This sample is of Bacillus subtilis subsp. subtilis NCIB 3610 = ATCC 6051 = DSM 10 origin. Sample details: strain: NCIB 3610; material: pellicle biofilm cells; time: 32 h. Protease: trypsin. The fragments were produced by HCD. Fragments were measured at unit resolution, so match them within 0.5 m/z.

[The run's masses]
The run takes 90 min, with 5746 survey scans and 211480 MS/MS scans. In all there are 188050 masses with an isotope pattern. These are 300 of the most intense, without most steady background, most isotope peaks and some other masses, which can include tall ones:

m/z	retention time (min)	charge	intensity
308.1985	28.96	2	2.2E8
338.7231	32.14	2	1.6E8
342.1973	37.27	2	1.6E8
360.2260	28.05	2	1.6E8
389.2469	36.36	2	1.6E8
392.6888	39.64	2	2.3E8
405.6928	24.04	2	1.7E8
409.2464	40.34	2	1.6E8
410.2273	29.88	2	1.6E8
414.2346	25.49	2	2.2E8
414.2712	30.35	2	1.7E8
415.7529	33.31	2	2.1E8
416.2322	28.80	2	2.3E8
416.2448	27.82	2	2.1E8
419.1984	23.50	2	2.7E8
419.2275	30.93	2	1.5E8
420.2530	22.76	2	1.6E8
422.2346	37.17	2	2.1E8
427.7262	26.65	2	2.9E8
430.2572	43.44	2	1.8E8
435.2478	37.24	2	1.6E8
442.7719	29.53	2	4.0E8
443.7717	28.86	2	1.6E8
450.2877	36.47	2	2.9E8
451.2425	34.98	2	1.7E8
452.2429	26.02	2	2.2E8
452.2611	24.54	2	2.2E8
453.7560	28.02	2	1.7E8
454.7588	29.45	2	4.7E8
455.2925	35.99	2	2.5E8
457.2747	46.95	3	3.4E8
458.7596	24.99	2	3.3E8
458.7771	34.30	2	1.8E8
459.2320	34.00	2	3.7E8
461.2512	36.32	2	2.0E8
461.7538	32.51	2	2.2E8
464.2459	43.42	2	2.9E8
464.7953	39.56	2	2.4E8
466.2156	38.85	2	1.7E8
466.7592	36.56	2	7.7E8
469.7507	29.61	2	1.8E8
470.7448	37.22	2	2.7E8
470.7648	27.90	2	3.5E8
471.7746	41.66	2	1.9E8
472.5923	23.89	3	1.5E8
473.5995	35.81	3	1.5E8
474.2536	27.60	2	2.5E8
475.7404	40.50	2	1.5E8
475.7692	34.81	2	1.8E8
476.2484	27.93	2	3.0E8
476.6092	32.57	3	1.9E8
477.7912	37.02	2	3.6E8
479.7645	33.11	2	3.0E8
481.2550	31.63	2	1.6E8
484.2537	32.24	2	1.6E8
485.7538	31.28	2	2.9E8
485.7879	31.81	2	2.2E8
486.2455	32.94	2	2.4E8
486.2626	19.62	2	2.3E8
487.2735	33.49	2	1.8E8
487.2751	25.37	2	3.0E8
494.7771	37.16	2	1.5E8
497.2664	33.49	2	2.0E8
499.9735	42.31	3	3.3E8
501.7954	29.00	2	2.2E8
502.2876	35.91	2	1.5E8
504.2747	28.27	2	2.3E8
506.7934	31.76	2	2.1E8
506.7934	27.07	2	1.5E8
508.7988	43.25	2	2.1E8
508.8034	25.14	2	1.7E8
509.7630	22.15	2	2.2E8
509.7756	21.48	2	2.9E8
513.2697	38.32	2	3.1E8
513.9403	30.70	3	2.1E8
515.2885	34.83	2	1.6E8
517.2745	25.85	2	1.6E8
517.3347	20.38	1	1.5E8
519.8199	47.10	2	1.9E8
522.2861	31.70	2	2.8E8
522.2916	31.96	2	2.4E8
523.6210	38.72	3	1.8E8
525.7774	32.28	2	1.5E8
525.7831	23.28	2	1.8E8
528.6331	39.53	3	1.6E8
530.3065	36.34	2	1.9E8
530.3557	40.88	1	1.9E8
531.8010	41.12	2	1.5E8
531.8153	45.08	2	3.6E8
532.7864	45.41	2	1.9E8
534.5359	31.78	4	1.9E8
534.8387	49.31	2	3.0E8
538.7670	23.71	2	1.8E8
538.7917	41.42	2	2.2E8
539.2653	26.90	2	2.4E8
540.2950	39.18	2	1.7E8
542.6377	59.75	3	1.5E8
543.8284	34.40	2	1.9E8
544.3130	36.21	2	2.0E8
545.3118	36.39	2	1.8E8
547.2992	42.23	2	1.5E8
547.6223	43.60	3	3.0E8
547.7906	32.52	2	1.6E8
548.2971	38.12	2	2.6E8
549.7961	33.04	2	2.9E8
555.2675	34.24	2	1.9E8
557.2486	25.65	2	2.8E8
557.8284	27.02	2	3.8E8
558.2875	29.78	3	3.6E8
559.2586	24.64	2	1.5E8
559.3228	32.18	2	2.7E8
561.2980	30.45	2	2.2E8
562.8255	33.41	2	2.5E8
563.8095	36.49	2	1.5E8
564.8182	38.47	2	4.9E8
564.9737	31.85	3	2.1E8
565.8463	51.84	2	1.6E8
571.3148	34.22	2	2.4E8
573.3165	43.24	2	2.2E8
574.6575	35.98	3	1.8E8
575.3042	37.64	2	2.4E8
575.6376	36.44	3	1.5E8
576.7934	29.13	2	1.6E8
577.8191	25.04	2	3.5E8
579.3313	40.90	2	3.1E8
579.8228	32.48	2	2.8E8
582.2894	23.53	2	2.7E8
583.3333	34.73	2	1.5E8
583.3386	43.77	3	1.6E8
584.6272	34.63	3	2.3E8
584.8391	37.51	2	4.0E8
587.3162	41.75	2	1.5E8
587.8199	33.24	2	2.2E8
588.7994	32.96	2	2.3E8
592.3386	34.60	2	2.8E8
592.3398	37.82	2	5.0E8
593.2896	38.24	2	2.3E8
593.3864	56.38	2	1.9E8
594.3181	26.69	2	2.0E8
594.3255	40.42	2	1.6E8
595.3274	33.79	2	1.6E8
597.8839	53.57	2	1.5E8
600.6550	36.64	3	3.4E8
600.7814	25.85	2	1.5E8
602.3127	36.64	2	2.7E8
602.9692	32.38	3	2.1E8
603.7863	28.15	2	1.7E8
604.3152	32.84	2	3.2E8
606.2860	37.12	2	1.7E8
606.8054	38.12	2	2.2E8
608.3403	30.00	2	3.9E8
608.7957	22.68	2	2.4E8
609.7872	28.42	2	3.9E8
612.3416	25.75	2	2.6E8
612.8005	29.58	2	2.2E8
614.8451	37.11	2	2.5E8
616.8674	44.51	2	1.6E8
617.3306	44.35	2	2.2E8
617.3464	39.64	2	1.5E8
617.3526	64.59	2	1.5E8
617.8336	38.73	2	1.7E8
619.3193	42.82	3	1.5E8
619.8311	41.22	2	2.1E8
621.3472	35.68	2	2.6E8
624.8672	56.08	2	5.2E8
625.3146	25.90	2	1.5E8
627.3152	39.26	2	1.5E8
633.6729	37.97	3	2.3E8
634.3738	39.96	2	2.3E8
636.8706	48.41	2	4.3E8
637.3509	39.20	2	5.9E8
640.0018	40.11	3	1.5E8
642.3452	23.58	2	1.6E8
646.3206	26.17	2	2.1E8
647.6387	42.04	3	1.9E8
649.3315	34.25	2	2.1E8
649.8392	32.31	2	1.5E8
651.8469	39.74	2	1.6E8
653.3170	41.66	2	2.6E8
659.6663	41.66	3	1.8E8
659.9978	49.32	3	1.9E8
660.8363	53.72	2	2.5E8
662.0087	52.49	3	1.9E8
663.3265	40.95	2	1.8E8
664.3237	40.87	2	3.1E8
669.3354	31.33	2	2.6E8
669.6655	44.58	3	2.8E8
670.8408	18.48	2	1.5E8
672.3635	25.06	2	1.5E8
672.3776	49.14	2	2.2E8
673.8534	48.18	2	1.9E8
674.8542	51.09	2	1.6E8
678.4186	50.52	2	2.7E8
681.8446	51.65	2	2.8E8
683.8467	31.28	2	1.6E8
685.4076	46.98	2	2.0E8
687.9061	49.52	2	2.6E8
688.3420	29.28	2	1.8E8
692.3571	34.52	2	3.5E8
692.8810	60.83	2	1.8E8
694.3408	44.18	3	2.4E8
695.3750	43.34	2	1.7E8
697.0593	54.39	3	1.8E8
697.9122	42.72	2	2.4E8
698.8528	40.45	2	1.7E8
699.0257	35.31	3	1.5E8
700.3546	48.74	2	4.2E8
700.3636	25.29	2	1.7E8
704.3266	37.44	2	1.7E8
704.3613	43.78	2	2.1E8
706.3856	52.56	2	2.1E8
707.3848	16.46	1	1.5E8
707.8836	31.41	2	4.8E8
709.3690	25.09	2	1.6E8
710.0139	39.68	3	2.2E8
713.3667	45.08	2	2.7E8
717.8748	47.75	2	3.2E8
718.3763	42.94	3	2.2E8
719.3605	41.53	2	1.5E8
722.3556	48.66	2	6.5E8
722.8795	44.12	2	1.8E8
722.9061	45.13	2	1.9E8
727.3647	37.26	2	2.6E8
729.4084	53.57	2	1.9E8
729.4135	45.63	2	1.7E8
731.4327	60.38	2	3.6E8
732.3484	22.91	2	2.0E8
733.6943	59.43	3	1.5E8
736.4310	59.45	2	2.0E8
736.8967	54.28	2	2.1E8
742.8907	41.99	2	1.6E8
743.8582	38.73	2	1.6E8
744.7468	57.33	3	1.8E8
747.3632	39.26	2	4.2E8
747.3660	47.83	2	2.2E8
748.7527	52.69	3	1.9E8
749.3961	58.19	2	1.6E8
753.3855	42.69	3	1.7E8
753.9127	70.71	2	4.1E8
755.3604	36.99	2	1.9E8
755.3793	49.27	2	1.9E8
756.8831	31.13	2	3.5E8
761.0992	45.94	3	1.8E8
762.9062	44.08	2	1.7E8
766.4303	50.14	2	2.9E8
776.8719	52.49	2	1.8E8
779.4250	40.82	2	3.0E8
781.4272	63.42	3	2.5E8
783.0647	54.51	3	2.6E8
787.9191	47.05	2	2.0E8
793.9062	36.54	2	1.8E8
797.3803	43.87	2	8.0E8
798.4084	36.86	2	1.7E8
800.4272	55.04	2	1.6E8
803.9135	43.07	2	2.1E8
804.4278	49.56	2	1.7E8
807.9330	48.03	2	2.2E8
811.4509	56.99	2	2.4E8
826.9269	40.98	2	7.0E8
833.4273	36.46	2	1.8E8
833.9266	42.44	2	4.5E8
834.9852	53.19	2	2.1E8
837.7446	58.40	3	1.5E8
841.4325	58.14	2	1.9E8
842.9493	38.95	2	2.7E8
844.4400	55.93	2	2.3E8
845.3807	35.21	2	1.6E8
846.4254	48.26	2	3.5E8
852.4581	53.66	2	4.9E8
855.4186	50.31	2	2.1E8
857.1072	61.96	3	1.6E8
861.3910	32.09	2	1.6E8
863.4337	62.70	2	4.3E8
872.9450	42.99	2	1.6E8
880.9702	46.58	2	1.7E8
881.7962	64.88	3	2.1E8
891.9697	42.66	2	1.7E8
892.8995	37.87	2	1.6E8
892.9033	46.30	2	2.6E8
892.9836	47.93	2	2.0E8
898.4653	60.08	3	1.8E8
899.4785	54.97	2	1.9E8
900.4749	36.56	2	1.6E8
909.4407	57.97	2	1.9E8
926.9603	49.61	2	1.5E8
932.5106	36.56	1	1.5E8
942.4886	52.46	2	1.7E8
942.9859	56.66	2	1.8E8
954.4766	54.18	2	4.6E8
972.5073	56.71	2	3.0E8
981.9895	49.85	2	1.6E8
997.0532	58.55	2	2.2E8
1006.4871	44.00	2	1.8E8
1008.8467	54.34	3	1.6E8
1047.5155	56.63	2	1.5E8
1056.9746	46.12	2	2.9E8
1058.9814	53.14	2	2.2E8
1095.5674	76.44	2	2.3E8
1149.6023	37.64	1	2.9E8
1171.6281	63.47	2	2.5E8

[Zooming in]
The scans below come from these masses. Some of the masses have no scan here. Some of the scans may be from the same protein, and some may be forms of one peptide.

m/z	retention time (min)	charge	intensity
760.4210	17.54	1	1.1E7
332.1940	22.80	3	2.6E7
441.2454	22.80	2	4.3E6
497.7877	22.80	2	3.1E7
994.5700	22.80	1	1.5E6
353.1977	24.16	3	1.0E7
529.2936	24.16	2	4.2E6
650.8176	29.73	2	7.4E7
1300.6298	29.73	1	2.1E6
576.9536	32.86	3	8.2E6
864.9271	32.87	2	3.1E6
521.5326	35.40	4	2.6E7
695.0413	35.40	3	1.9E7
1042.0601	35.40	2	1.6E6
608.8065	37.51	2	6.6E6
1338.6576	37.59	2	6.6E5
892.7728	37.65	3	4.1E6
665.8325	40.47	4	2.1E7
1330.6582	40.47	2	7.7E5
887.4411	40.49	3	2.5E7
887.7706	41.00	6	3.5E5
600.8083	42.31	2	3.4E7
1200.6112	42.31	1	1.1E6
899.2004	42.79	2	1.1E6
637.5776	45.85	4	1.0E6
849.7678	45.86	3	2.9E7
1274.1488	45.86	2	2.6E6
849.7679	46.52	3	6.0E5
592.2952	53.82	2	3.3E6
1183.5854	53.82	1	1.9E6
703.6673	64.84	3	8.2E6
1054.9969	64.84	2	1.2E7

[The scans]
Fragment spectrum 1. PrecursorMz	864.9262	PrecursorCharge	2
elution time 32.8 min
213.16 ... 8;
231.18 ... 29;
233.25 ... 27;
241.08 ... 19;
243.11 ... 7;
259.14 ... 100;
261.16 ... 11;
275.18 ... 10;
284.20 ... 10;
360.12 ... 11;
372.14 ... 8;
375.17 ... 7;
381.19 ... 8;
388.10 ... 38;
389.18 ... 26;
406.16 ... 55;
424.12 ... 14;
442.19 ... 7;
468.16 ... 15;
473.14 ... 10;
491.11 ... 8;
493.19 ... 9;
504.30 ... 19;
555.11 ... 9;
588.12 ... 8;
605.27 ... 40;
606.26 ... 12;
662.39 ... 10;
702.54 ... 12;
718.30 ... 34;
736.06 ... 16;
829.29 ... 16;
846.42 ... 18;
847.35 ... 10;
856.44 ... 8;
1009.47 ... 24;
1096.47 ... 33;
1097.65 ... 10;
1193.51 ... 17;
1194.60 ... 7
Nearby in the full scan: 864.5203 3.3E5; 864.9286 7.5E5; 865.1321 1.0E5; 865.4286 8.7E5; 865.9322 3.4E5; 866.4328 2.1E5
Proposed sequence: EEFINSYQLTDNKK
Probability correct: 0.99
Close rivals: none
Fragment matches:
231.18	a2
241.08	b2-H2O
259.14	b2
275.18	y2
372.14	y3-NH3
388.10	b3-H2O
389.18	y3
406.16	b3
491.11	a4
504.30	y4
605.27	y5
606.26	y5 isotope
662.39	y11^2
718.30	y6
736.06	y12^2
846.42	y7
847.35	y7 isotope
1009.47	y8
1096.47	y9
1097.65	y9 isotope
1193.51	y10-NH3
1194.60	y10-NH3 isotope

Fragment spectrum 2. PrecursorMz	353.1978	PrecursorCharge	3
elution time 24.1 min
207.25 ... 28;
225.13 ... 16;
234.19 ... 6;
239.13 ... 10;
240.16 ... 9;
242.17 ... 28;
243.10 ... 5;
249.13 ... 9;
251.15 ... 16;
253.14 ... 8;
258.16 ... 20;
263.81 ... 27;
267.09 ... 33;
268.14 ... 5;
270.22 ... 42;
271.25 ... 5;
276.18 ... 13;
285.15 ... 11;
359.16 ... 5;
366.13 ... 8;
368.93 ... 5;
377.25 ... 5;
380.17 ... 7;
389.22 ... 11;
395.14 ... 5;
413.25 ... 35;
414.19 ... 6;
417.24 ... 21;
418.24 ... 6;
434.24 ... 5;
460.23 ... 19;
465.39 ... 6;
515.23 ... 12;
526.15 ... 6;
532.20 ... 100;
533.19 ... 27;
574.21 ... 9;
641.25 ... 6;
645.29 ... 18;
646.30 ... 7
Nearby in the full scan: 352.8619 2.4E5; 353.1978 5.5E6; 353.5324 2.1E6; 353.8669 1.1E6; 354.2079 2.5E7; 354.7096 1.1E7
Proposed sequence: RIFDLHEK
Probability correct: 0.99
Close rivals: none
Fragment matches:
207.25	y3^2
242.17	a2
253.14	b2-NH3
263.81	y4^2 or y6^3
267.09	b4^2
270.22	b2
276.18	y2
389.22	a3
413.25	y3
414.19	y3 isotope
417.24	b3
418.24	b3 isotope
515.23	b4-NH3
532.20	b4
533.19	b4 isotope
641.25	y5
645.29	b5
646.30	b5 isotope

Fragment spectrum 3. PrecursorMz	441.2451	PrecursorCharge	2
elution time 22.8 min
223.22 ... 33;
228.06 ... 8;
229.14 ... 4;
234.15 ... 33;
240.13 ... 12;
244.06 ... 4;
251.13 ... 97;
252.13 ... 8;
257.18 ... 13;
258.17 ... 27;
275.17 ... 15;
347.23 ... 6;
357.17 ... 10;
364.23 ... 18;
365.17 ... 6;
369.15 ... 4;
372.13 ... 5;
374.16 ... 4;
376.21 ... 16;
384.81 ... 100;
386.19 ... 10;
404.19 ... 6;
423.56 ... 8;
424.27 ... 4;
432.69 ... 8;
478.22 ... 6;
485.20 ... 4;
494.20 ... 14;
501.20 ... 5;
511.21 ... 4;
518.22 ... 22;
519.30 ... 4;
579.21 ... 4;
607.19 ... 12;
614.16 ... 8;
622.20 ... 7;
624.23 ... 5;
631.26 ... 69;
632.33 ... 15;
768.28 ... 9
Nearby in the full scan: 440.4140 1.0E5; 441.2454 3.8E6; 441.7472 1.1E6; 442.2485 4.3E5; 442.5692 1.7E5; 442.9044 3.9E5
Proposed sequence: LHLNEQK
Probability correct: 0.99
Close rivals: none
Fragment matches:
223.22	a2
251.13	b2
257.18	y2-H2O
258.17	y2-NH3
275.17	y2
364.23	b3
365.17	b3 isotope
384.81	y6^2
386.19	y3-H2O
404.19	y3
478.22	b4
501.20	y4-NH3
518.22	y4
519.30	y4 isotope
607.19	b5
631.26	y5
632.33	y5 isotope
768.28	y6

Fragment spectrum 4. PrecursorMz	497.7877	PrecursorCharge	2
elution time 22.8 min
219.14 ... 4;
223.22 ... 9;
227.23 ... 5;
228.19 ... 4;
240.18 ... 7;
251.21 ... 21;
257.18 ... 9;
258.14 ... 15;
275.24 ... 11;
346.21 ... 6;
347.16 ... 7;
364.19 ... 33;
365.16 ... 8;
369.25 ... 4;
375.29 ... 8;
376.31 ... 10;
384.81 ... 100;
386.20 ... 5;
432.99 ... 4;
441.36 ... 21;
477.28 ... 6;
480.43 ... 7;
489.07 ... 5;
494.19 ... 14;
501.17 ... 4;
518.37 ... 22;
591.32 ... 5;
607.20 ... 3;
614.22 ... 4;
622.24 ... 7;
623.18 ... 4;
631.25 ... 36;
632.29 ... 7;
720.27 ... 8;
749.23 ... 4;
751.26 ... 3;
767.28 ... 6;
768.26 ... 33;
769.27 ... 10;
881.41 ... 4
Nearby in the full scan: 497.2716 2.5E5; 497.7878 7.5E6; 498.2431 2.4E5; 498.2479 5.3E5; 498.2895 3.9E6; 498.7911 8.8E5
Compared with scan 3, the neutral mass is about 113.09 Da heavier. The two peak together, so the shorter may have broken off the longer in the ion source. Shared peaks include scan 3's y2, y4, y5, y6 and y6^2. Moved by the same mass: scan 3's b2 to 364.19 (b3 here), b3 to 477.28 (b4 here), b4 to 591.32 (b5 here), b5 to 720.27 (b6 here).
Proposed sequence: LLHLNEQK
Probability correct: 0.99
Close rivals: none
Fragment matches:
227.23	b2
257.18	y2-H2O
258.14	y2-NH3
275.24	y2
346.21	b3-H2O
364.19	b3
365.16	b3 isotope
384.81	y6^2
386.20	y3-H2O
441.36	y7^2
477.28	b4
501.17	y4-NH3
518.37	y4
591.32	b5
614.22	y5-NH3
631.25	y5
632.29	y5 isotope
720.27	b6
751.26	y6-NH3
768.26	y6
769.27	y6 isotope
881.41	y7

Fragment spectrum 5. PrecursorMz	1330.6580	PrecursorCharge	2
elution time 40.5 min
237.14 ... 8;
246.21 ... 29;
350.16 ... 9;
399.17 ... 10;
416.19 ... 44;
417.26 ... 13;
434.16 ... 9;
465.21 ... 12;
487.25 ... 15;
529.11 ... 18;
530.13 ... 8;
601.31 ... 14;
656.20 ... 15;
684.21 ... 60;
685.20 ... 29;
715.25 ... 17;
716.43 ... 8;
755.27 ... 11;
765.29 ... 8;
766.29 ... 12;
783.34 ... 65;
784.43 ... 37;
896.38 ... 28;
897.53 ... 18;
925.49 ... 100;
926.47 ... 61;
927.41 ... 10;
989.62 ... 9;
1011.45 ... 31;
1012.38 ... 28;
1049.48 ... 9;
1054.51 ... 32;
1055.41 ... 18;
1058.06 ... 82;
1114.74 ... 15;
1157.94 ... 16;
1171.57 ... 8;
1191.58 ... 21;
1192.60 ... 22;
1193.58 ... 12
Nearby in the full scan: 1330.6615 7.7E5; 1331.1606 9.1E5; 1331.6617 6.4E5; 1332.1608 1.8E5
Proposed sequence: NMTSIHVIDC[Carbamidomethyl]IGQHEPINNAGIAR
Probability correct: 0.99
Close rivals: none
Fragment matches:
246.21	y2
399.17	y4-NH3
416.19	y4
417.26	y4 isotope
434.16	b4
487.25	y5
529.11	b5-H2O
601.31	y6
656.20	a6
684.21	b6
685.20	b6 isotope
715.25	y7
716.43	y7 isotope
755.27	a7
765.29	b7-H2O
766.29	b7-NH3
783.34	b7
784.43	b7 isotope
896.38	b8
897.53	b8 isotope
925.49	y9
926.47	y9 isotope
1011.45	b9
1054.51	y10
1055.41	y10 isotope
1171.57	b10
1191.58	y11

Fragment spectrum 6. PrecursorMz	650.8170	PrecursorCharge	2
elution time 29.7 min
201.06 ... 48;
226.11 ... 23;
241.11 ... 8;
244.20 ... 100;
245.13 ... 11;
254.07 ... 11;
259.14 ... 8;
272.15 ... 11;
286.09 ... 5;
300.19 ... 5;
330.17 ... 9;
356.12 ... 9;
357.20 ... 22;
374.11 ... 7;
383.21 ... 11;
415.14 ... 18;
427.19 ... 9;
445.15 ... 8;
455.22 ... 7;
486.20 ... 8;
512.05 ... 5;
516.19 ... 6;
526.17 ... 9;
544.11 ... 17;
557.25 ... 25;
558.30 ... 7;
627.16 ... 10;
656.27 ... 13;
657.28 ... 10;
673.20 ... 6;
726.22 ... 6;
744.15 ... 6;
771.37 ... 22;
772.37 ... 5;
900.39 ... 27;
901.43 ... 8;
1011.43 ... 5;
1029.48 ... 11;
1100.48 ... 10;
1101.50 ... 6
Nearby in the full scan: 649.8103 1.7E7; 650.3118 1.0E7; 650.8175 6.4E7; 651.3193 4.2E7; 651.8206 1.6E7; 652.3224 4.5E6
Proposed sequence: EAAEEDVAEIPK
Probability correct: 0.99
Close rivals: none
Fragment matches:
201.06	b2
226.11	y2-H2O
244.20	y2
254.07	b3-H2O
272.15	b3
357.20	y3
383.21	b4-H2O
486.20	y4
512.05	b5-H2O
557.25	y5
558.30	y5 isotope
627.16	b6-H2O
656.27	y6
726.22	b7-H2O
744.15	b7
771.37	y7
772.37	y7 isotope
900.39	y8
901.43	y8 isotope
1011.43	y9-H2O
1029.48	y9
1100.48	y10
1101.50	y10 isotope

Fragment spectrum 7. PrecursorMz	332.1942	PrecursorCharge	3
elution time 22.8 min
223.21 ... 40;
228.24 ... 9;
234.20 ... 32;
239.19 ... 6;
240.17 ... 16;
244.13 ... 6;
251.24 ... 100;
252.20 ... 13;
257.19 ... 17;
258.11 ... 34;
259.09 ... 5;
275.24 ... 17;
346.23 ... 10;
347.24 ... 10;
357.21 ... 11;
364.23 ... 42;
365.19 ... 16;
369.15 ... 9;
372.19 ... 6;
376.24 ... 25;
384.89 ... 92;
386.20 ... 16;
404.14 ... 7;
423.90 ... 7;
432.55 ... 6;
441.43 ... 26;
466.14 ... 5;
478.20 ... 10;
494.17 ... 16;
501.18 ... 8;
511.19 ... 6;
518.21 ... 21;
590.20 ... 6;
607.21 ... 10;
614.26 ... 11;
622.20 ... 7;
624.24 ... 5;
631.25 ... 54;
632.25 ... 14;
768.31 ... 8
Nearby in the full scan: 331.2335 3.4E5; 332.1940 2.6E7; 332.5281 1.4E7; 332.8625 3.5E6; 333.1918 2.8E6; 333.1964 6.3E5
The same neutral mass as scan 4, at another charge and at about the same time. Shared peaks include scan 4's b3, y2, y4, y5, y6, y6^2 and y7^2.
Proposed sequence: LLHLNEQK
Probability correct: 0.99
Close rivals: none
Fragment matches:
239.19	b4^2
257.19	y2-H2O or y6^3
258.11	y2-NH3
275.24	y2
346.23	b3-H2O
364.23	b3
384.89	y6^2
386.20	y3-H2O
404.14	y3
441.43	y7^2
501.18	y4-NH3
518.21	y4
614.26	y5-NH3
631.25	y5
632.25	y5 isotope
768.31	y6

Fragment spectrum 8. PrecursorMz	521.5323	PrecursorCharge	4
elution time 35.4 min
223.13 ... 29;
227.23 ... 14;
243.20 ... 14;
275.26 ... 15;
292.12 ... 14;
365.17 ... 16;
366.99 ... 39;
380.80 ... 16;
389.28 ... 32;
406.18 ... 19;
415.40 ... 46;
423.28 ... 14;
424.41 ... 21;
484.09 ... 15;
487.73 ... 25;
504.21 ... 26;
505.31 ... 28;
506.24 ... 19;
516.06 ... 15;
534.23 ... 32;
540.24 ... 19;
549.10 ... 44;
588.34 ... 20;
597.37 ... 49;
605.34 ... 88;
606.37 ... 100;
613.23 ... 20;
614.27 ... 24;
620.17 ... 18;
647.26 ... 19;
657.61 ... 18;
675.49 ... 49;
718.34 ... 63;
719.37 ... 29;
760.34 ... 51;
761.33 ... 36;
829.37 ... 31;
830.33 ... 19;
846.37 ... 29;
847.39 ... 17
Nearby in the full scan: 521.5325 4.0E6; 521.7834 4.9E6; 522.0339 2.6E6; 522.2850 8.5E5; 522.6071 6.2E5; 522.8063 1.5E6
Relative to scan 1, the neutral mass is about 354.26 Da heavier. Recurring here: that scan's y2, y3, y4, y5, y6 and y7. Shifted by that mass: that scan's b2 to 613.23 (b5 here), b3 to 760.34 (b6 here).
Proposed sequence: LIKEEFINSYQLTDNKK
Probability correct: 0.99
Close rivals: none
Fragment matches:
227.23	b2
275.26	y2
380.80	b6^2
389.28	y3
504.21	y4
505.31	y8^2
534.23	y13^3
549.10	y9^2
605.34	y5
613.23	b5
657.61	y16^3
718.34	y6
719.37	y6 isotope
760.34	b6
829.37	y7-NH3
830.33	y7-NH3 isotope
846.37	y7
847.39	y7 isotope

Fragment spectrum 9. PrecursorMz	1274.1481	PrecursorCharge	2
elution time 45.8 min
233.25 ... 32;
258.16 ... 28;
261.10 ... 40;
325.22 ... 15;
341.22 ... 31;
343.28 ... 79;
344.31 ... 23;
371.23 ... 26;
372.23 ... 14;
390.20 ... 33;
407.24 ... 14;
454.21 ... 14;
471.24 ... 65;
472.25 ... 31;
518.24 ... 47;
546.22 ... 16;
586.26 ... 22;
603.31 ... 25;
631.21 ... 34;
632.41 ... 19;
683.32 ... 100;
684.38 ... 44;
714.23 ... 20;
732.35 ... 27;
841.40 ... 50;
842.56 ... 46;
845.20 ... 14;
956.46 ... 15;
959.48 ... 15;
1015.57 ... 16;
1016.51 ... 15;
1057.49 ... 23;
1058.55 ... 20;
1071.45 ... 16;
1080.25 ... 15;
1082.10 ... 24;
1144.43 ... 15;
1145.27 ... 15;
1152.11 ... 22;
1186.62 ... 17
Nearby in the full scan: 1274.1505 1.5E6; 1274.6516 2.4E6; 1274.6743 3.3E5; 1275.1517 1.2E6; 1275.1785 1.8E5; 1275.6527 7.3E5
Proposed sequence: FLEQLTSTLEAEQTDGTPDKPVK
Probability correct: 0.99
Close rivals: none
Fragment matches:
233.25	a2
261.10	b2
325.22	y3-H2O
343.28	y3
390.20	b3
454.21	y4-NH3
471.24	y4
518.24	b4
586.26	y5
603.31	a5
631.21	b5
683.32	y6
684.38	y6 isotope
714.23	b6-H2O
732.35	b6
841.40	y8
956.46	y9
1015.57	b9-H2O or y19^2
1057.49	y10
1144.43	b10-H2O or y21^2

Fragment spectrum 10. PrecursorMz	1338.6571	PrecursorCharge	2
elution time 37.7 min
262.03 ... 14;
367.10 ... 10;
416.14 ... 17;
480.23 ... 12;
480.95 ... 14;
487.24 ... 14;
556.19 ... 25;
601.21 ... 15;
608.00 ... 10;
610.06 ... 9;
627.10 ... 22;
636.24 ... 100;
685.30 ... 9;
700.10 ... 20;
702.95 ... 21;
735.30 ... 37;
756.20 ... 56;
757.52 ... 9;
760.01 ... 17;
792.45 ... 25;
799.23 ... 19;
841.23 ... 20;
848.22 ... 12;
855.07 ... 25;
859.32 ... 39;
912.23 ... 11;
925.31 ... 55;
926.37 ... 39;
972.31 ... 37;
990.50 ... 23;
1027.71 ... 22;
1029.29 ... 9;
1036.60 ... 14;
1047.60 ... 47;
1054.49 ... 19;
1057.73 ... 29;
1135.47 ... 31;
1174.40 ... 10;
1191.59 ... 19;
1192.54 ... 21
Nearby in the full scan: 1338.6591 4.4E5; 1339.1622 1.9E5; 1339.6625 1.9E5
Relative to scan 5, the neutral mass is about 16.00 Da heavier. The peaks in common include that scan's y4, y5, y6, y9, y10 and y11. Shifted by that mass: scan 5's b6 to 700.10, b7 to 799.23, b8 to 912.23.
Proposed sequence: NM[Oxidation]TSIHVIDC[Carbamidomethyl]IGQHEPINNAGIAR
Probability correct: 0.99
Close rivals: none
Fragment matches:
262.03	b2
416.14	y4
487.24	y5
601.21	y6
700.10	b6
799.23	b7
912.23	b8
925.31	y9
926.37	y9 isotope
1054.49	y10
1057.73	y19^2
1174.40	y11-NH3
1191.59	y11

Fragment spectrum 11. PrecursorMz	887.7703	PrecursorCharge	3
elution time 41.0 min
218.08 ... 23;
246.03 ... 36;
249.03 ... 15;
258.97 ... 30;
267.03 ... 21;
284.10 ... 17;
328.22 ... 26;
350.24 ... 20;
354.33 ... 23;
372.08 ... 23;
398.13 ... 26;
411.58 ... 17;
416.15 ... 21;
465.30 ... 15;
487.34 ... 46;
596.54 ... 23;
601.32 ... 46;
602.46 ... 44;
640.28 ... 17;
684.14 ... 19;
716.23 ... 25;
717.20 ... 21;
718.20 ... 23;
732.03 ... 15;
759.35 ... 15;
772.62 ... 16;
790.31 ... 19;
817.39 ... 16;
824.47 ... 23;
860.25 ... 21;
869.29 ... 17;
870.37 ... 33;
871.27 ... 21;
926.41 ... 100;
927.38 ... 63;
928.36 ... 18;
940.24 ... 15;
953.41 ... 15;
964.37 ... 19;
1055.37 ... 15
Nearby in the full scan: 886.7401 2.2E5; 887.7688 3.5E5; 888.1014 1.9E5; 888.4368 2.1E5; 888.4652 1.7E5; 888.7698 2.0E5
Compared with scan 5, this peptide measures about 0.99 Da heavier. Shared peaks include that scan's b6, y4, y5 and y6.
Proposed sequence: NMTSIHVIDC[Carbamidomethyl]IGQHEPIN[Deamidated]NAGIAR
Probability correct: 0.50
Close rivals: NMTSIHVIDC[Carbamidomethyl]IGQHEPINN[Deamidated]AGIAR [0.35]
Fragment matches for the first candidate:
246.03	y2 or b2
398.13	y4-H2O
416.15	y4
487.34	y5
601.32	y6
684.14	b6
716.23	y7
772.62	y21^3
926.41	y9
927.38	y9 isotope
940.24	y17^2
964.37	b17-H2O^2
1055.37	y10

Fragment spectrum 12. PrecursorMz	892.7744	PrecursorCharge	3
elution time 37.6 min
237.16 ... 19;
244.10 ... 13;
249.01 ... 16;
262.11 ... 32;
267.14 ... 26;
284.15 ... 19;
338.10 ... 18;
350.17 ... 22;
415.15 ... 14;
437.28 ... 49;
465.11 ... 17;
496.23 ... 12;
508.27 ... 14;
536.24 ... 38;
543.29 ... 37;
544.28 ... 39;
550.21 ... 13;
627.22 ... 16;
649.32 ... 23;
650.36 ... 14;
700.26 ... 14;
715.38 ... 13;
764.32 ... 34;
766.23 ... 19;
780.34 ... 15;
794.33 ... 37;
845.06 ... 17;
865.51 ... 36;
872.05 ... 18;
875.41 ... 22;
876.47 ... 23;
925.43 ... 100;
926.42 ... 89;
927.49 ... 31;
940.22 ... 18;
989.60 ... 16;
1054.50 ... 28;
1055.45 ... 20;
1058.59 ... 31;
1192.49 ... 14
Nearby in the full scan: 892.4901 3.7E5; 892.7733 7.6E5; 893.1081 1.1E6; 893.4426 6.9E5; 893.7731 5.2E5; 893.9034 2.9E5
Same neutral mass as scan 10, in a different charge state and at about the same time. The peaks in common include scan 10's b2, b6, y9 and y10.
Proposed sequence: NM[Oxidation]TSIHVIDC[Carbamidomethyl]IGQHEPINNAGIAR
Probability correct: 0.90
Close rivals: none
Fragment matches:
244.10	b2-H2O or y5^2
262.11	b2
700.26	b6
715.38	y7
876.47	b15^2
925.43	y9
1054.50	y10
1055.45	y10 isotope

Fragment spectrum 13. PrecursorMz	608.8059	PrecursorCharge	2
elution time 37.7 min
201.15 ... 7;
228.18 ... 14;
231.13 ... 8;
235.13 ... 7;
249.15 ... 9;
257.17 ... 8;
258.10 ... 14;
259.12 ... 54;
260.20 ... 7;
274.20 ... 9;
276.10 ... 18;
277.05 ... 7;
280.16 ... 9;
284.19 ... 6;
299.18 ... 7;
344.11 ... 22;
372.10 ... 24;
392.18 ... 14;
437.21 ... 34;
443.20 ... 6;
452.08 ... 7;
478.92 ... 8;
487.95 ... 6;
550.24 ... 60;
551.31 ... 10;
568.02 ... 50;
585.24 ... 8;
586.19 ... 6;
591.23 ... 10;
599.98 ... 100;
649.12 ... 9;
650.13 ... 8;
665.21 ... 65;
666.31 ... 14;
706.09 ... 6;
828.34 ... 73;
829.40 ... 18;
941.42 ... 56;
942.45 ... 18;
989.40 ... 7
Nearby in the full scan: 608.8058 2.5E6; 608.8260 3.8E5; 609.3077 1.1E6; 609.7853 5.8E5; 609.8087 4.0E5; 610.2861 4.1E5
Proposed sequence: QM[Oxidation]IYDIYVR
Probability correct: 0.99
Close rivals: none
Fragment matches:
257.17	y2-NH3
258.10	b2-H2O
274.20	y2
276.10	b2
372.10	b3-NH3
437.21	y3
550.24	y4
551.31	y4 isotope
599.98	prec-H2O^2
649.12	b5-H2O
665.21	y5
666.31	y5 isotope
828.34	y6
829.40	y6 isotope
941.42	y7
942.45	y7 isotope

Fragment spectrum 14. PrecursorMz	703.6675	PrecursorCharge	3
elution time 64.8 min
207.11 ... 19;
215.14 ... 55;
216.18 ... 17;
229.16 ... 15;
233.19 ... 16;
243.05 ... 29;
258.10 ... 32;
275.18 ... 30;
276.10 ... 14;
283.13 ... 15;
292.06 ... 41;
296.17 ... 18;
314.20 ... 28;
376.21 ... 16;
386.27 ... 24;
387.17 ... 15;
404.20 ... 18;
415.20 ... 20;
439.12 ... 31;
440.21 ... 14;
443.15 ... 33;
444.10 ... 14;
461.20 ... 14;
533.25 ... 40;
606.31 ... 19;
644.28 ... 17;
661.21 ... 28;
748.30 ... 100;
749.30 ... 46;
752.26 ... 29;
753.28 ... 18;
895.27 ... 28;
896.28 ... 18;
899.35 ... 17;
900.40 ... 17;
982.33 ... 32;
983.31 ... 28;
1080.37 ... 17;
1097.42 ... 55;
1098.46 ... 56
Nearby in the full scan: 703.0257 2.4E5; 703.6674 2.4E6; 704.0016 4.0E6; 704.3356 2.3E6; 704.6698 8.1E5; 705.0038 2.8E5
Proposed sequence: ELAFYQFLDSFSQEEQK
Probability correct: 0.99
Close rivals: none
Fragment matches:
215.14	a2
243.05	b2
275.18	y2
296.17	b3-H2O
314.20	b3
404.20	y3
443.15	b4-H2O
444.10	b4-H2O isotope
461.20	b4
533.25	y4
644.28	y5-NH3
661.21	y5
748.30	y6
749.30	y6 isotope
752.26	b6
753.28	b6 isotope
895.27	y7
896.28	y7 isotope
899.35	b7
982.33	y8
1080.37	y9-NH3
1097.42	y9

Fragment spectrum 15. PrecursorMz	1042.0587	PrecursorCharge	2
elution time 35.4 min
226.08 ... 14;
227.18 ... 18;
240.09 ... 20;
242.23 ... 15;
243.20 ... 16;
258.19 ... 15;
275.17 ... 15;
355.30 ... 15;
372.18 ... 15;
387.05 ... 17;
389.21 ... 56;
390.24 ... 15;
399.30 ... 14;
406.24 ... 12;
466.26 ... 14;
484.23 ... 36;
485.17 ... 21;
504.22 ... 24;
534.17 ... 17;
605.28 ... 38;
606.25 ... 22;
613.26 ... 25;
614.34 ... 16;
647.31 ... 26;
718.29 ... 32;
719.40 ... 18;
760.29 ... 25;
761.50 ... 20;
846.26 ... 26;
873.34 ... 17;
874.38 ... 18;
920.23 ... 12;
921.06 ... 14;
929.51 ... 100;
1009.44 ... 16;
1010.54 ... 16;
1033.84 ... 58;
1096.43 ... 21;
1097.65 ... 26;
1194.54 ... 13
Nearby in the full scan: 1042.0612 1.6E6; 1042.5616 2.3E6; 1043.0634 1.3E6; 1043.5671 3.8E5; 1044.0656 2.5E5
Same neutral mass as scan 8, at another charge and at about the same time. Recurring here: that scan's b5, b6, y2, y3, y4, y5, y6 and y7.
Proposed sequence: LIKEEFINSYQLTDNKK
Probability correct: 0.99
Close rivals: none
Fragment matches:
227.18	b2
258.19	y2-NH3
275.17	y2
355.30	b3
372.18	y3-NH3
389.21	y3
390.24	y3 isotope
466.26	b4-H2O
484.23	b4
504.22	y4
605.28	y5
613.26	b5
718.29	y6
719.40	y6 isotope
760.29	b6
846.26	y7
873.34	b7
1009.44	y8
1033.84	prec-NH3^2
1096.43	y9

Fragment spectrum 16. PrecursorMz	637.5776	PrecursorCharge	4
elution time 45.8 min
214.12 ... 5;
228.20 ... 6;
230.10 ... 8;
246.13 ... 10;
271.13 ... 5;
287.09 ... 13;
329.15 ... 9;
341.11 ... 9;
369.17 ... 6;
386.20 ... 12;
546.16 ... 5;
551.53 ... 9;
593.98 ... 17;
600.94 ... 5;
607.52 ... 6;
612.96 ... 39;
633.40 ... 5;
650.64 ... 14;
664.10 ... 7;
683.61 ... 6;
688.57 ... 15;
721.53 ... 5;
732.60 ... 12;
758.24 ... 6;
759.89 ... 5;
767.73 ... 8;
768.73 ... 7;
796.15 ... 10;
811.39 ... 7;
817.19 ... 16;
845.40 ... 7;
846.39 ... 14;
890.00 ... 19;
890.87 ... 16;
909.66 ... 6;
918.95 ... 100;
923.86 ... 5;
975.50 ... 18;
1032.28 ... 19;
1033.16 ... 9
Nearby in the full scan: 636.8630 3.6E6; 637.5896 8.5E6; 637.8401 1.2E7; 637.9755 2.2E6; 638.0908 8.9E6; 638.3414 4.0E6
Proposed sequence: FLEQLTSTLEAEQTDGTPDKPVK
Probability correct: 0.60
Close rivals: something else [0.40]
Fragment matches:
228.20	y2-H2O
246.13	y2
732.60	b6
796.15	b14^2
923.86	b17-H2O^2

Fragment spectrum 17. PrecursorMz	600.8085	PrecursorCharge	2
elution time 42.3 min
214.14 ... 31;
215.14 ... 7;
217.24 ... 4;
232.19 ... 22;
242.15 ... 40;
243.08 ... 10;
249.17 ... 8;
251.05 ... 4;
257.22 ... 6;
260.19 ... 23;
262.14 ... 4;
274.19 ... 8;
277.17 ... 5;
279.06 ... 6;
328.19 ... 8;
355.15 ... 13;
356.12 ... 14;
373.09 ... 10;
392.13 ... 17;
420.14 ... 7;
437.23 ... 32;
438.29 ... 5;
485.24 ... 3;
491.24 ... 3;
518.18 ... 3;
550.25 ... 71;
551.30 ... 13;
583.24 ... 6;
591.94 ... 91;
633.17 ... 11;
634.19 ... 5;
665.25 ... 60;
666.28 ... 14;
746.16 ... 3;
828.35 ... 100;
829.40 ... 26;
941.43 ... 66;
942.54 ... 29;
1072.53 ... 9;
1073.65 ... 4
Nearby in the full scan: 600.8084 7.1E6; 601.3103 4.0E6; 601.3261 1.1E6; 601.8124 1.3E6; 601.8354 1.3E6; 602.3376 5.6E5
Against scan 13, the neutral mass is about 15.99 Da lighter. Recurring here: that scan's y2, y3, y4, y5, y6 and y7. Moved by the same mass: scan 13's b2 to 260.19.
Proposed sequence: QMIYDIYVR
Probability correct: 0.99
Close rivals: none
Fragment matches:
232.19	a2
242.15	b2-H2O
257.22	y2-NH3
260.19	b2
274.19	y2
355.15	b3-H2O
356.12	b3-NH3
373.09	b3
420.14	y3-NH3
437.23	y3
438.29	y3 isotope
518.18	b4-H2O
550.25	y4
551.30	y4 isotope
591.94	prec-H2O^2
633.17	b5-H2O
665.25	y5
666.28	y5 isotope
746.16	b6-H2O
828.35	y6
829.40	y6 isotope
941.43	y7
942.54	y7 isotope
1072.53	y8
1073.65	y8 isotope

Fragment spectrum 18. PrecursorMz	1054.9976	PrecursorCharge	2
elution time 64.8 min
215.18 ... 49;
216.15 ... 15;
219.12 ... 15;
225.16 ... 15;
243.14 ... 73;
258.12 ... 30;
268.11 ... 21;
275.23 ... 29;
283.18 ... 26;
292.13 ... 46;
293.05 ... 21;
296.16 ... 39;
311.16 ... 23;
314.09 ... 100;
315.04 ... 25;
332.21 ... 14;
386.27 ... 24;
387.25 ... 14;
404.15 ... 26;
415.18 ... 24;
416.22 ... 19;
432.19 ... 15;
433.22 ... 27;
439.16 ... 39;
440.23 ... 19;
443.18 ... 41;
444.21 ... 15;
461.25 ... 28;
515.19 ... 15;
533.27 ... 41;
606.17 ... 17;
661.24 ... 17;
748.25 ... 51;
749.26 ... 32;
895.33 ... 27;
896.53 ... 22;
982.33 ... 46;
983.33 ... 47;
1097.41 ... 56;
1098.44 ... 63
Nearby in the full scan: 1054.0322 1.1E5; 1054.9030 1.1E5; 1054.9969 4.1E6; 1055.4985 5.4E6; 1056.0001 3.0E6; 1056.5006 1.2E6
The same neutral mass as scan 14, at another charge and at about the same time. Shared peaks include that scan's y2, y3, y4, y5, y6, y7, y8 and y9.
Proposed sequence: ELAFYQFLDSFSQEEQK
Probability correct: 0.99
Close rivals: none
Fragment matches:
215.18	a2
225.16	b2-H2O
243.14	b2
258.12	y2-NH3
275.23	y2
296.16	b3-H2O
314.09	b3
386.27	y3-H2O
404.15	y3
433.22	a4
443.18	b4-H2O
444.21	b4-H2O isotope
461.25	b4
515.19	y4-H2O
533.27	y4
606.17	b5-H2O
661.24	y5
748.25	y6
895.33	y7
982.33	y8
1097.41	y9

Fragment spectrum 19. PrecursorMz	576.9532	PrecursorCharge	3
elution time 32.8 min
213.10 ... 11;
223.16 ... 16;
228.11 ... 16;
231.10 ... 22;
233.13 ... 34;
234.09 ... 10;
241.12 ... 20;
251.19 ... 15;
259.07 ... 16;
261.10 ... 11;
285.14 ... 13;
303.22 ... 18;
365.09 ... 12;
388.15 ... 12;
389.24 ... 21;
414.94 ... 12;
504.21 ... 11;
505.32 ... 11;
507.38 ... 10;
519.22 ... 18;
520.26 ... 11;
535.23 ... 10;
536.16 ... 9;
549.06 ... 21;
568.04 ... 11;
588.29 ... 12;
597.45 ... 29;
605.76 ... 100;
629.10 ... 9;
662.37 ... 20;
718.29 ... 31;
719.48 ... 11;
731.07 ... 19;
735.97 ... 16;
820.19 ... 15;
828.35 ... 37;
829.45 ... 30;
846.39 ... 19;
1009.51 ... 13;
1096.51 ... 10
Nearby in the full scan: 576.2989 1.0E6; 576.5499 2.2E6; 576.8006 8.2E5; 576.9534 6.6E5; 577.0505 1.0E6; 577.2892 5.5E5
Same neutral mass as scan 1, at another charge and at about the same time. Recurring here: scan 1's y3, y4, y6, y7, y8, y9, y11^2 and y12^2.
Proposed sequence: EEFINSYQLTDNKK
Probability correct: 0.99
Close rivals: none
Fragment matches:
231.10	a2
241.12	b2-H2O
259.07	b2
303.22	y5^2
388.15	b3-H2O
389.24	y3
504.21	y4
519.22	b4
549.06	y9^2
588.29	y5-NH3
605.76	y10^2
662.37	y11^2
718.29	y6
719.48	y6 isotope
735.97	y12^2
846.39	y7
1009.51	y8
1096.51	y9

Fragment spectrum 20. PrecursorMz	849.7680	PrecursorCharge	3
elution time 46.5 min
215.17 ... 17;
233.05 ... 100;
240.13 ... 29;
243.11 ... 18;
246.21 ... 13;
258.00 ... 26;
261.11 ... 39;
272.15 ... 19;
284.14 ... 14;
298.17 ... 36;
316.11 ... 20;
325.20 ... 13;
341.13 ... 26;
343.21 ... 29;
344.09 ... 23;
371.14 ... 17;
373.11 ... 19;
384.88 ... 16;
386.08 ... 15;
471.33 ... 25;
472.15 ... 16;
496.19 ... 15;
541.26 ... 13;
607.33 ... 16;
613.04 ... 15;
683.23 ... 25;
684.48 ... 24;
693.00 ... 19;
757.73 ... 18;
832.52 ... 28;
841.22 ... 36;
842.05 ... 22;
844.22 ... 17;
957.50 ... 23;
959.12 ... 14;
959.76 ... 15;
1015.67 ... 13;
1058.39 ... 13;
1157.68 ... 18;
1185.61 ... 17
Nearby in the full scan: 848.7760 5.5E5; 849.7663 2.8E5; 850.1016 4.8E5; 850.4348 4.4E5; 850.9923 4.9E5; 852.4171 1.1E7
The same neutral mass as scan 9, in a different charge state. The peaks in common include that scan's b2, y3, y4 and y6.
Proposed sequence: FLEQLTSTLEAEQTDGTPDKPVK
Probability correct: 0.99
Close rivals: none
Fragment matches:
233.05	a2
243.11	b2-H2O
246.21	y2
261.11	b2
325.20	y3-H2O
343.21	y3
471.33	y4
683.23	y6
959.12	y18^2
1015.67	y19^2
1185.61	y11

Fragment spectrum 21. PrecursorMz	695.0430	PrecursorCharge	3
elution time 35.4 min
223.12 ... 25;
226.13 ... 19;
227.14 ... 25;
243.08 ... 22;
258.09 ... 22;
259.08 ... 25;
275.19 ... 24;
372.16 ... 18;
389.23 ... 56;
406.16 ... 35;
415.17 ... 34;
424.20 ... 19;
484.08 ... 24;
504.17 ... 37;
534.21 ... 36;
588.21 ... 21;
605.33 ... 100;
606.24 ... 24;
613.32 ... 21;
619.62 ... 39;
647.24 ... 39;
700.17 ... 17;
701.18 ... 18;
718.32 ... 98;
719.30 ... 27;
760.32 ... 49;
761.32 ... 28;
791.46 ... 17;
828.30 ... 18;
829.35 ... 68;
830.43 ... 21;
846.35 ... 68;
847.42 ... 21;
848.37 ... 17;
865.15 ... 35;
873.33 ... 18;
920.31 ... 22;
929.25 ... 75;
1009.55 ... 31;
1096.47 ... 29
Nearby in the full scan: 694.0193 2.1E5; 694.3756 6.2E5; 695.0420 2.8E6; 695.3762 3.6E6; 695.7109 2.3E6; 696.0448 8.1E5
Same neutral mass as scan 15, in a different charge state and at about the same time. The peaks in common include that scan's y2, y3, y4, y5, y6, y7, y8 and y9.
Proposed sequence: LIKEEFINSYQLTDNKK
Probability correct: 0.99
Close rivals: none
Fragment matches:
227.14	b2
243.08	b4^2
258.09	y2-NH3
275.19	y2
372.16	y3-NH3
389.23	y3
424.20	y7^2
504.17	y4
534.21	y13^3
588.21	y5-NH3
605.33	y5
606.24	y5 isotope
613.32	b5
619.62	b10^2 or y15^3
718.32	y6
719.30	y6 isotope
760.32	b6
761.32	b6 isotope
791.46	y13-H2O^2
828.30	y7-H2O
829.35	y7-NH3
830.43	y7-NH3 isotope
846.35	y7
847.42	y7 isotope
865.15	y14^2
873.33	b7
929.25	y15^2
1009.55	y8
1096.47	y9

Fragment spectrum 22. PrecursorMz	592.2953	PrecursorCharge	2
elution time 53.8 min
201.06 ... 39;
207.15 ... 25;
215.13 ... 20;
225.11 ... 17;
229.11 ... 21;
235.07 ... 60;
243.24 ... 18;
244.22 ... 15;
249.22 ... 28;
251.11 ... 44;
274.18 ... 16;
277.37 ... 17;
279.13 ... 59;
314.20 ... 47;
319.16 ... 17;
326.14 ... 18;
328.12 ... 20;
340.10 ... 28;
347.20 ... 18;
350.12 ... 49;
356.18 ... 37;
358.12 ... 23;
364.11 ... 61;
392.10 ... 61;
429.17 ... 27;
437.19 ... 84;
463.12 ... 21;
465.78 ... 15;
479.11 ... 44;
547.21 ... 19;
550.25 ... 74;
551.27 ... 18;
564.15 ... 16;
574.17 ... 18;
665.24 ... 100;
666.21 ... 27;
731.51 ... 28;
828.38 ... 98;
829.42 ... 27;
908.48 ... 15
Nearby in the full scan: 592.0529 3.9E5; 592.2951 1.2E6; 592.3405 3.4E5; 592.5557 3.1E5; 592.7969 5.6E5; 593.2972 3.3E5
Compared with scan 17, the neutral mass is about 17.03 Da lighter. Shared peaks include scan 17's y2, y3, y4, y5 and y6. Moved by the same mass: that scan's b3 to 356.18.
Proposed sequence: [Gln->pyro-Glu]-QMIYDIYVR
Probability correct: 0.99
Close rivals: none
Fragment matches:
215.13	a2
225.11	b2-H2O
274.18	y2
328.12	a3
356.18	b3
437.19	y3
550.25	y4
551.27	y4 isotope
665.24	y5
666.21	y5 isotope
828.38	y6
829.42	y6 isotope

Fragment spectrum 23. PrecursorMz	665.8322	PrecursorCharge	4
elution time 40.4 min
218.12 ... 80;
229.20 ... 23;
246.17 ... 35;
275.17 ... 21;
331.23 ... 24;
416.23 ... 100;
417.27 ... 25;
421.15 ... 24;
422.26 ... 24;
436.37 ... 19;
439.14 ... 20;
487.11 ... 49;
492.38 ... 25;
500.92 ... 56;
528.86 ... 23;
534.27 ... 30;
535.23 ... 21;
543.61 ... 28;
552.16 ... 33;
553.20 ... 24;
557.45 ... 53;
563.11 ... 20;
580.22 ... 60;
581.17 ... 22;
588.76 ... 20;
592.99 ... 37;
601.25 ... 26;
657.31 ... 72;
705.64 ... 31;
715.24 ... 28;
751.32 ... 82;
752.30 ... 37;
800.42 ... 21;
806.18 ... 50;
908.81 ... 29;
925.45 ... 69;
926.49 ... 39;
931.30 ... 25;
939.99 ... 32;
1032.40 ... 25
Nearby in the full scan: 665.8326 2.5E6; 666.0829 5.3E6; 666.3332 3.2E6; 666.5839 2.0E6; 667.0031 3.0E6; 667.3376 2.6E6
The same neutral mass as scan 5, in a different charge state and at about the same time. Shared peaks include that scan's y2, y4, y5, y6, y7 and y9.
Proposed sequence: NMTSIHVIDC[Carbamidomethyl]IGQHEPINNAGIAR
Probability correct: 0.90
Close rivals: none
Fragment matches:
218.12	a2
229.20	y2-NH3 or b2-NH3
246.17	y2
416.23	y4
417.27	y4 isotope
487.11	y5
601.25	y6
705.64	y19^3
715.24	y7
925.45	y9
926.49	y9 isotope

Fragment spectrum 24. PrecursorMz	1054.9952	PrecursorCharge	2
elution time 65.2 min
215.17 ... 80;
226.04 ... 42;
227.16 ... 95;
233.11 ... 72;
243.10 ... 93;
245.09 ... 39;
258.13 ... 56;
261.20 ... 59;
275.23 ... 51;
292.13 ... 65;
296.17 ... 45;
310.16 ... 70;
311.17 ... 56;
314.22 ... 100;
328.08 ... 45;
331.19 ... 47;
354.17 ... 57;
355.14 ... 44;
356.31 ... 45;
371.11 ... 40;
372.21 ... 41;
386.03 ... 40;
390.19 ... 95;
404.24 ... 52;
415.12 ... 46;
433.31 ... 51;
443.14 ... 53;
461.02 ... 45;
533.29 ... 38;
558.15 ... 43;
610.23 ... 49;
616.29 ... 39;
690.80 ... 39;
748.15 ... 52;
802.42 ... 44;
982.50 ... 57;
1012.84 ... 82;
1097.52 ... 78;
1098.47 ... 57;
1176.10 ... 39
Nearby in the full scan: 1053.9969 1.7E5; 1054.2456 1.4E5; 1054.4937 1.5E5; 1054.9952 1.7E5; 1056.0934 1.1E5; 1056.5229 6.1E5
Same precursor as scan 18 and at about the same time. Shared peaks include that scan's b2, b3, y2, y3, y4, y8 and y9.
Proposed sequence: ELAFYQFLDSFSQEEQK
Probability correct: 0.99
Close rivals: none
Fragment matches:
215.17	a2
243.10	b2
275.23	y2
296.17	b3-H2O
314.22	b3
404.24	y3
433.31	a4
533.29	y4
982.50	y8
1097.52	y9
1098.47	y9 isotope

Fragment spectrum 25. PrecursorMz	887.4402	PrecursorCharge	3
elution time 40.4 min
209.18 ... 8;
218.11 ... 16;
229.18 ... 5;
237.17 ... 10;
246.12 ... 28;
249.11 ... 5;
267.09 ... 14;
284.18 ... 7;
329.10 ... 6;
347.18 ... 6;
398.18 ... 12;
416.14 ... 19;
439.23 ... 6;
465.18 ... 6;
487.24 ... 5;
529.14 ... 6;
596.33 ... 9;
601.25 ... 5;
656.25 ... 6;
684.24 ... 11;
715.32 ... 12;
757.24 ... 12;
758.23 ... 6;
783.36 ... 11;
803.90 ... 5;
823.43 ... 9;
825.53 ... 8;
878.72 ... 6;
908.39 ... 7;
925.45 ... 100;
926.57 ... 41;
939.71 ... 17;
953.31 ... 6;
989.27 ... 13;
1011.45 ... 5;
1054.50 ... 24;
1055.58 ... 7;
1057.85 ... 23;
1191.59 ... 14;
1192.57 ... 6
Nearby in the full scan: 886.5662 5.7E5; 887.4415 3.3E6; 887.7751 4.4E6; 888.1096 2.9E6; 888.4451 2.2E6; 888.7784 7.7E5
Same neutral mass as scan 23, in a different charge state and at about the same time. The peaks in common include that scan's y2, y5, y6, y7 and y9.
Proposed sequence: NMTSIHVIDC[Carbamidomethyl]IGQHEPINNAGIAR
Probability correct: 0.99
Close rivals: none
Fragment matches:
218.11	a2
246.12	y2
329.10	b3-H2O
347.18	b3
398.18	y4-H2O
416.14	y4 or b4-H2O
487.24	y5
529.14	b5-H2O
596.33	y11^2
601.25	y6
656.25	a6
684.24	b6
715.32	y7
783.36	b7
803.90	b14^2
825.53	y15^2
925.45	y9
926.57	y9 isotope
939.71	y17^2
989.27	y18^2
1011.45	b9
1054.50	y10
1055.58	y10 isotope
1057.85	y19^2
1191.59	y11
1192.57	y11 isotope

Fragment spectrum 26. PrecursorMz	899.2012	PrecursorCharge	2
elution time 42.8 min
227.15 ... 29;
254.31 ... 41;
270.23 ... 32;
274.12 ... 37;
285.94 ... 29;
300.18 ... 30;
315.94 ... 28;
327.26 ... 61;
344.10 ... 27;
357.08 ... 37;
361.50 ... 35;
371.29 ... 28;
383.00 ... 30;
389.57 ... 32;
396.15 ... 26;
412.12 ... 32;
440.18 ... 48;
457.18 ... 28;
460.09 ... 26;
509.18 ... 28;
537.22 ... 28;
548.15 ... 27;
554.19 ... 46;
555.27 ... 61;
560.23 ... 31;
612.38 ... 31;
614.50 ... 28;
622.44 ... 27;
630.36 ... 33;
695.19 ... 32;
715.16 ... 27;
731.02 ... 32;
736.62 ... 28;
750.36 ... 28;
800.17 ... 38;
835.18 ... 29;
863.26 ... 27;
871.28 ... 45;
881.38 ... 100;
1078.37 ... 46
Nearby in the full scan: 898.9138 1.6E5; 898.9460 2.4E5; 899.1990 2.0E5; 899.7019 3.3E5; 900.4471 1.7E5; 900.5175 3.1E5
Proposed sequence: no reliable match

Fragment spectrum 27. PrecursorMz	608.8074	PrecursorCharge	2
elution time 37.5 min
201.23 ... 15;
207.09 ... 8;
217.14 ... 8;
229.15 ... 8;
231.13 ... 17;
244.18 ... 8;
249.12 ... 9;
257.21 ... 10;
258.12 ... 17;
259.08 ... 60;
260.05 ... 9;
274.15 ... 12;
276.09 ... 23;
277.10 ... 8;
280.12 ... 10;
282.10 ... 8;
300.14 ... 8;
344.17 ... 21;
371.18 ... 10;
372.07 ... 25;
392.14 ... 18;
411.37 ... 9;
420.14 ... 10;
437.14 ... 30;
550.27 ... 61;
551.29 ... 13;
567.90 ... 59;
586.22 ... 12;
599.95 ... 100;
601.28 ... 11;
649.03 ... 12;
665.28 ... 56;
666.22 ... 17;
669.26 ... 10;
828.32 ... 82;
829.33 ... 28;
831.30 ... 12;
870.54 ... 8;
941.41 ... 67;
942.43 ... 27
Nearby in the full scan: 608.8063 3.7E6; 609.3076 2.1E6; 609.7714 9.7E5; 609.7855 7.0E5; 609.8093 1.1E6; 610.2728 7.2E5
The same precursor as scan 13 and at about the same time. Shared peaks include scan 13's b2, y2, y3, y4, y5, y6 and y7.
Proposed sequence: QM[Oxidation]IYDIYVR
Probability correct: 0.99
Close rivals: none
Fragment matches:
258.12	b2-H2O
259.08	b2-NH3
274.15	y2
276.09	b2
371.18	b3-H2O
372.07	b3-NH3
420.14	y3-NH3
437.14	y3
550.27	y4
551.29	y4 isotope
599.95	prec-H2O^2
665.28	y5
666.22	y5 isotope
828.32	y6
829.33	y6 isotope
941.41	y7
942.43	y7 isotope

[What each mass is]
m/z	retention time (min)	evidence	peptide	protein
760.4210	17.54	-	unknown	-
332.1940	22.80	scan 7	LLHLNEQK	pchR
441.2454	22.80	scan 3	LHLNEQK	pchR
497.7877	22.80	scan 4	LLHLNEQK	pchR
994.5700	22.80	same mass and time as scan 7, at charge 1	LLHLNEQK	pchR
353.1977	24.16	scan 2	RIFDLHEK	pchR
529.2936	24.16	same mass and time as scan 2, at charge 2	RIFDLHEK	pchR
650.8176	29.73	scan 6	EAAEEDVAEIPK	pchR
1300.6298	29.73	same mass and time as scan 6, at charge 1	EAAEEDVAEIPK	pchR
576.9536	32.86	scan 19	EEFINSYQLTDNKK	pchR
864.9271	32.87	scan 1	EEFINSYQLTDNKK	pchR
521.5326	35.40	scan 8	LIKEEFINSYQLTDNKK	pchR
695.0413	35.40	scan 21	LIKEEFINSYQLTDNKK	pchR
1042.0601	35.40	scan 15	LIKEEFINSYQLTDNKK	pchR
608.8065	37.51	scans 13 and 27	QM[Oxidation]IYDIYVR	pchR
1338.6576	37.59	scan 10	NM[Oxidation]TSIHVIDC[Carbamidomethyl]IGQHEPINNAGIAR	pchR
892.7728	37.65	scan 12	NM[Oxidation]TSIHVIDC[Carbamidomethyl]IGQHEPINNAGIAR	pchR
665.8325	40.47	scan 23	NMTSIHVIDC[Carbamidomethyl]IGQHEPINNAGIAR	pchR
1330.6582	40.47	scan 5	NMTSIHVIDC[Carbamidomethyl]IGQHEPINNAGIAR	pchR
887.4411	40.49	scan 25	NMTSIHVIDC[Carbamidomethyl]IGQHEPINNAGIAR	pchR
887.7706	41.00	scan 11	NMTSIHVIDC[Carbamidomethyl]IGQHEPIN[Deamidated]NAGIAR (site uncertain)	pchR
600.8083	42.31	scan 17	QMIYDIYVR	pchR
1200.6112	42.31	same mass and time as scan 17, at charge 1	QMIYDIYVR	pchR
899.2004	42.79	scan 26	unknown	-
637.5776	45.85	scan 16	FLEQLTSTLEAEQTDGTPDKPVK (uncertain)	pchR, if the peptide is right
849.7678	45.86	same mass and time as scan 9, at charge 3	FLEQLTSTLEAEQTDGTPDKPVK	pchR
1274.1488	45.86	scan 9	FLEQLTSTLEAEQTDGTPDKPVK	pchR
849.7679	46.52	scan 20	FLEQLTSTLEAEQTDGTPDKPVK	pchR
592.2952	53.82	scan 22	[Gln->pyro-Glu]-QMIYDIYVR	pchR
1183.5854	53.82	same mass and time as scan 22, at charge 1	[Gln->pyro-Glu]-QMIYDIYVR	pchR
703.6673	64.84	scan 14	ELAFYQFLDSFSQEEQK	pchR
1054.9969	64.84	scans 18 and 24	ELAFYQFLDSFSQEEQK	pchR

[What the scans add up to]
- Scans 1, 2, 3, 4, 5, 6, 7, 8, 9, 10, 11, 12, 13, 14, 15, 17, 18, 19, 20, 21, 22, 23, 24, 25 and 27: 10 peptides of HTH-type transcriptional regulator PchR (pchR, P40762). These scans cover residues 7-23, 34-69, 85-101, 113-120, 126-142 and 147-169 of its 169 residues. Scan 16 may belong here too.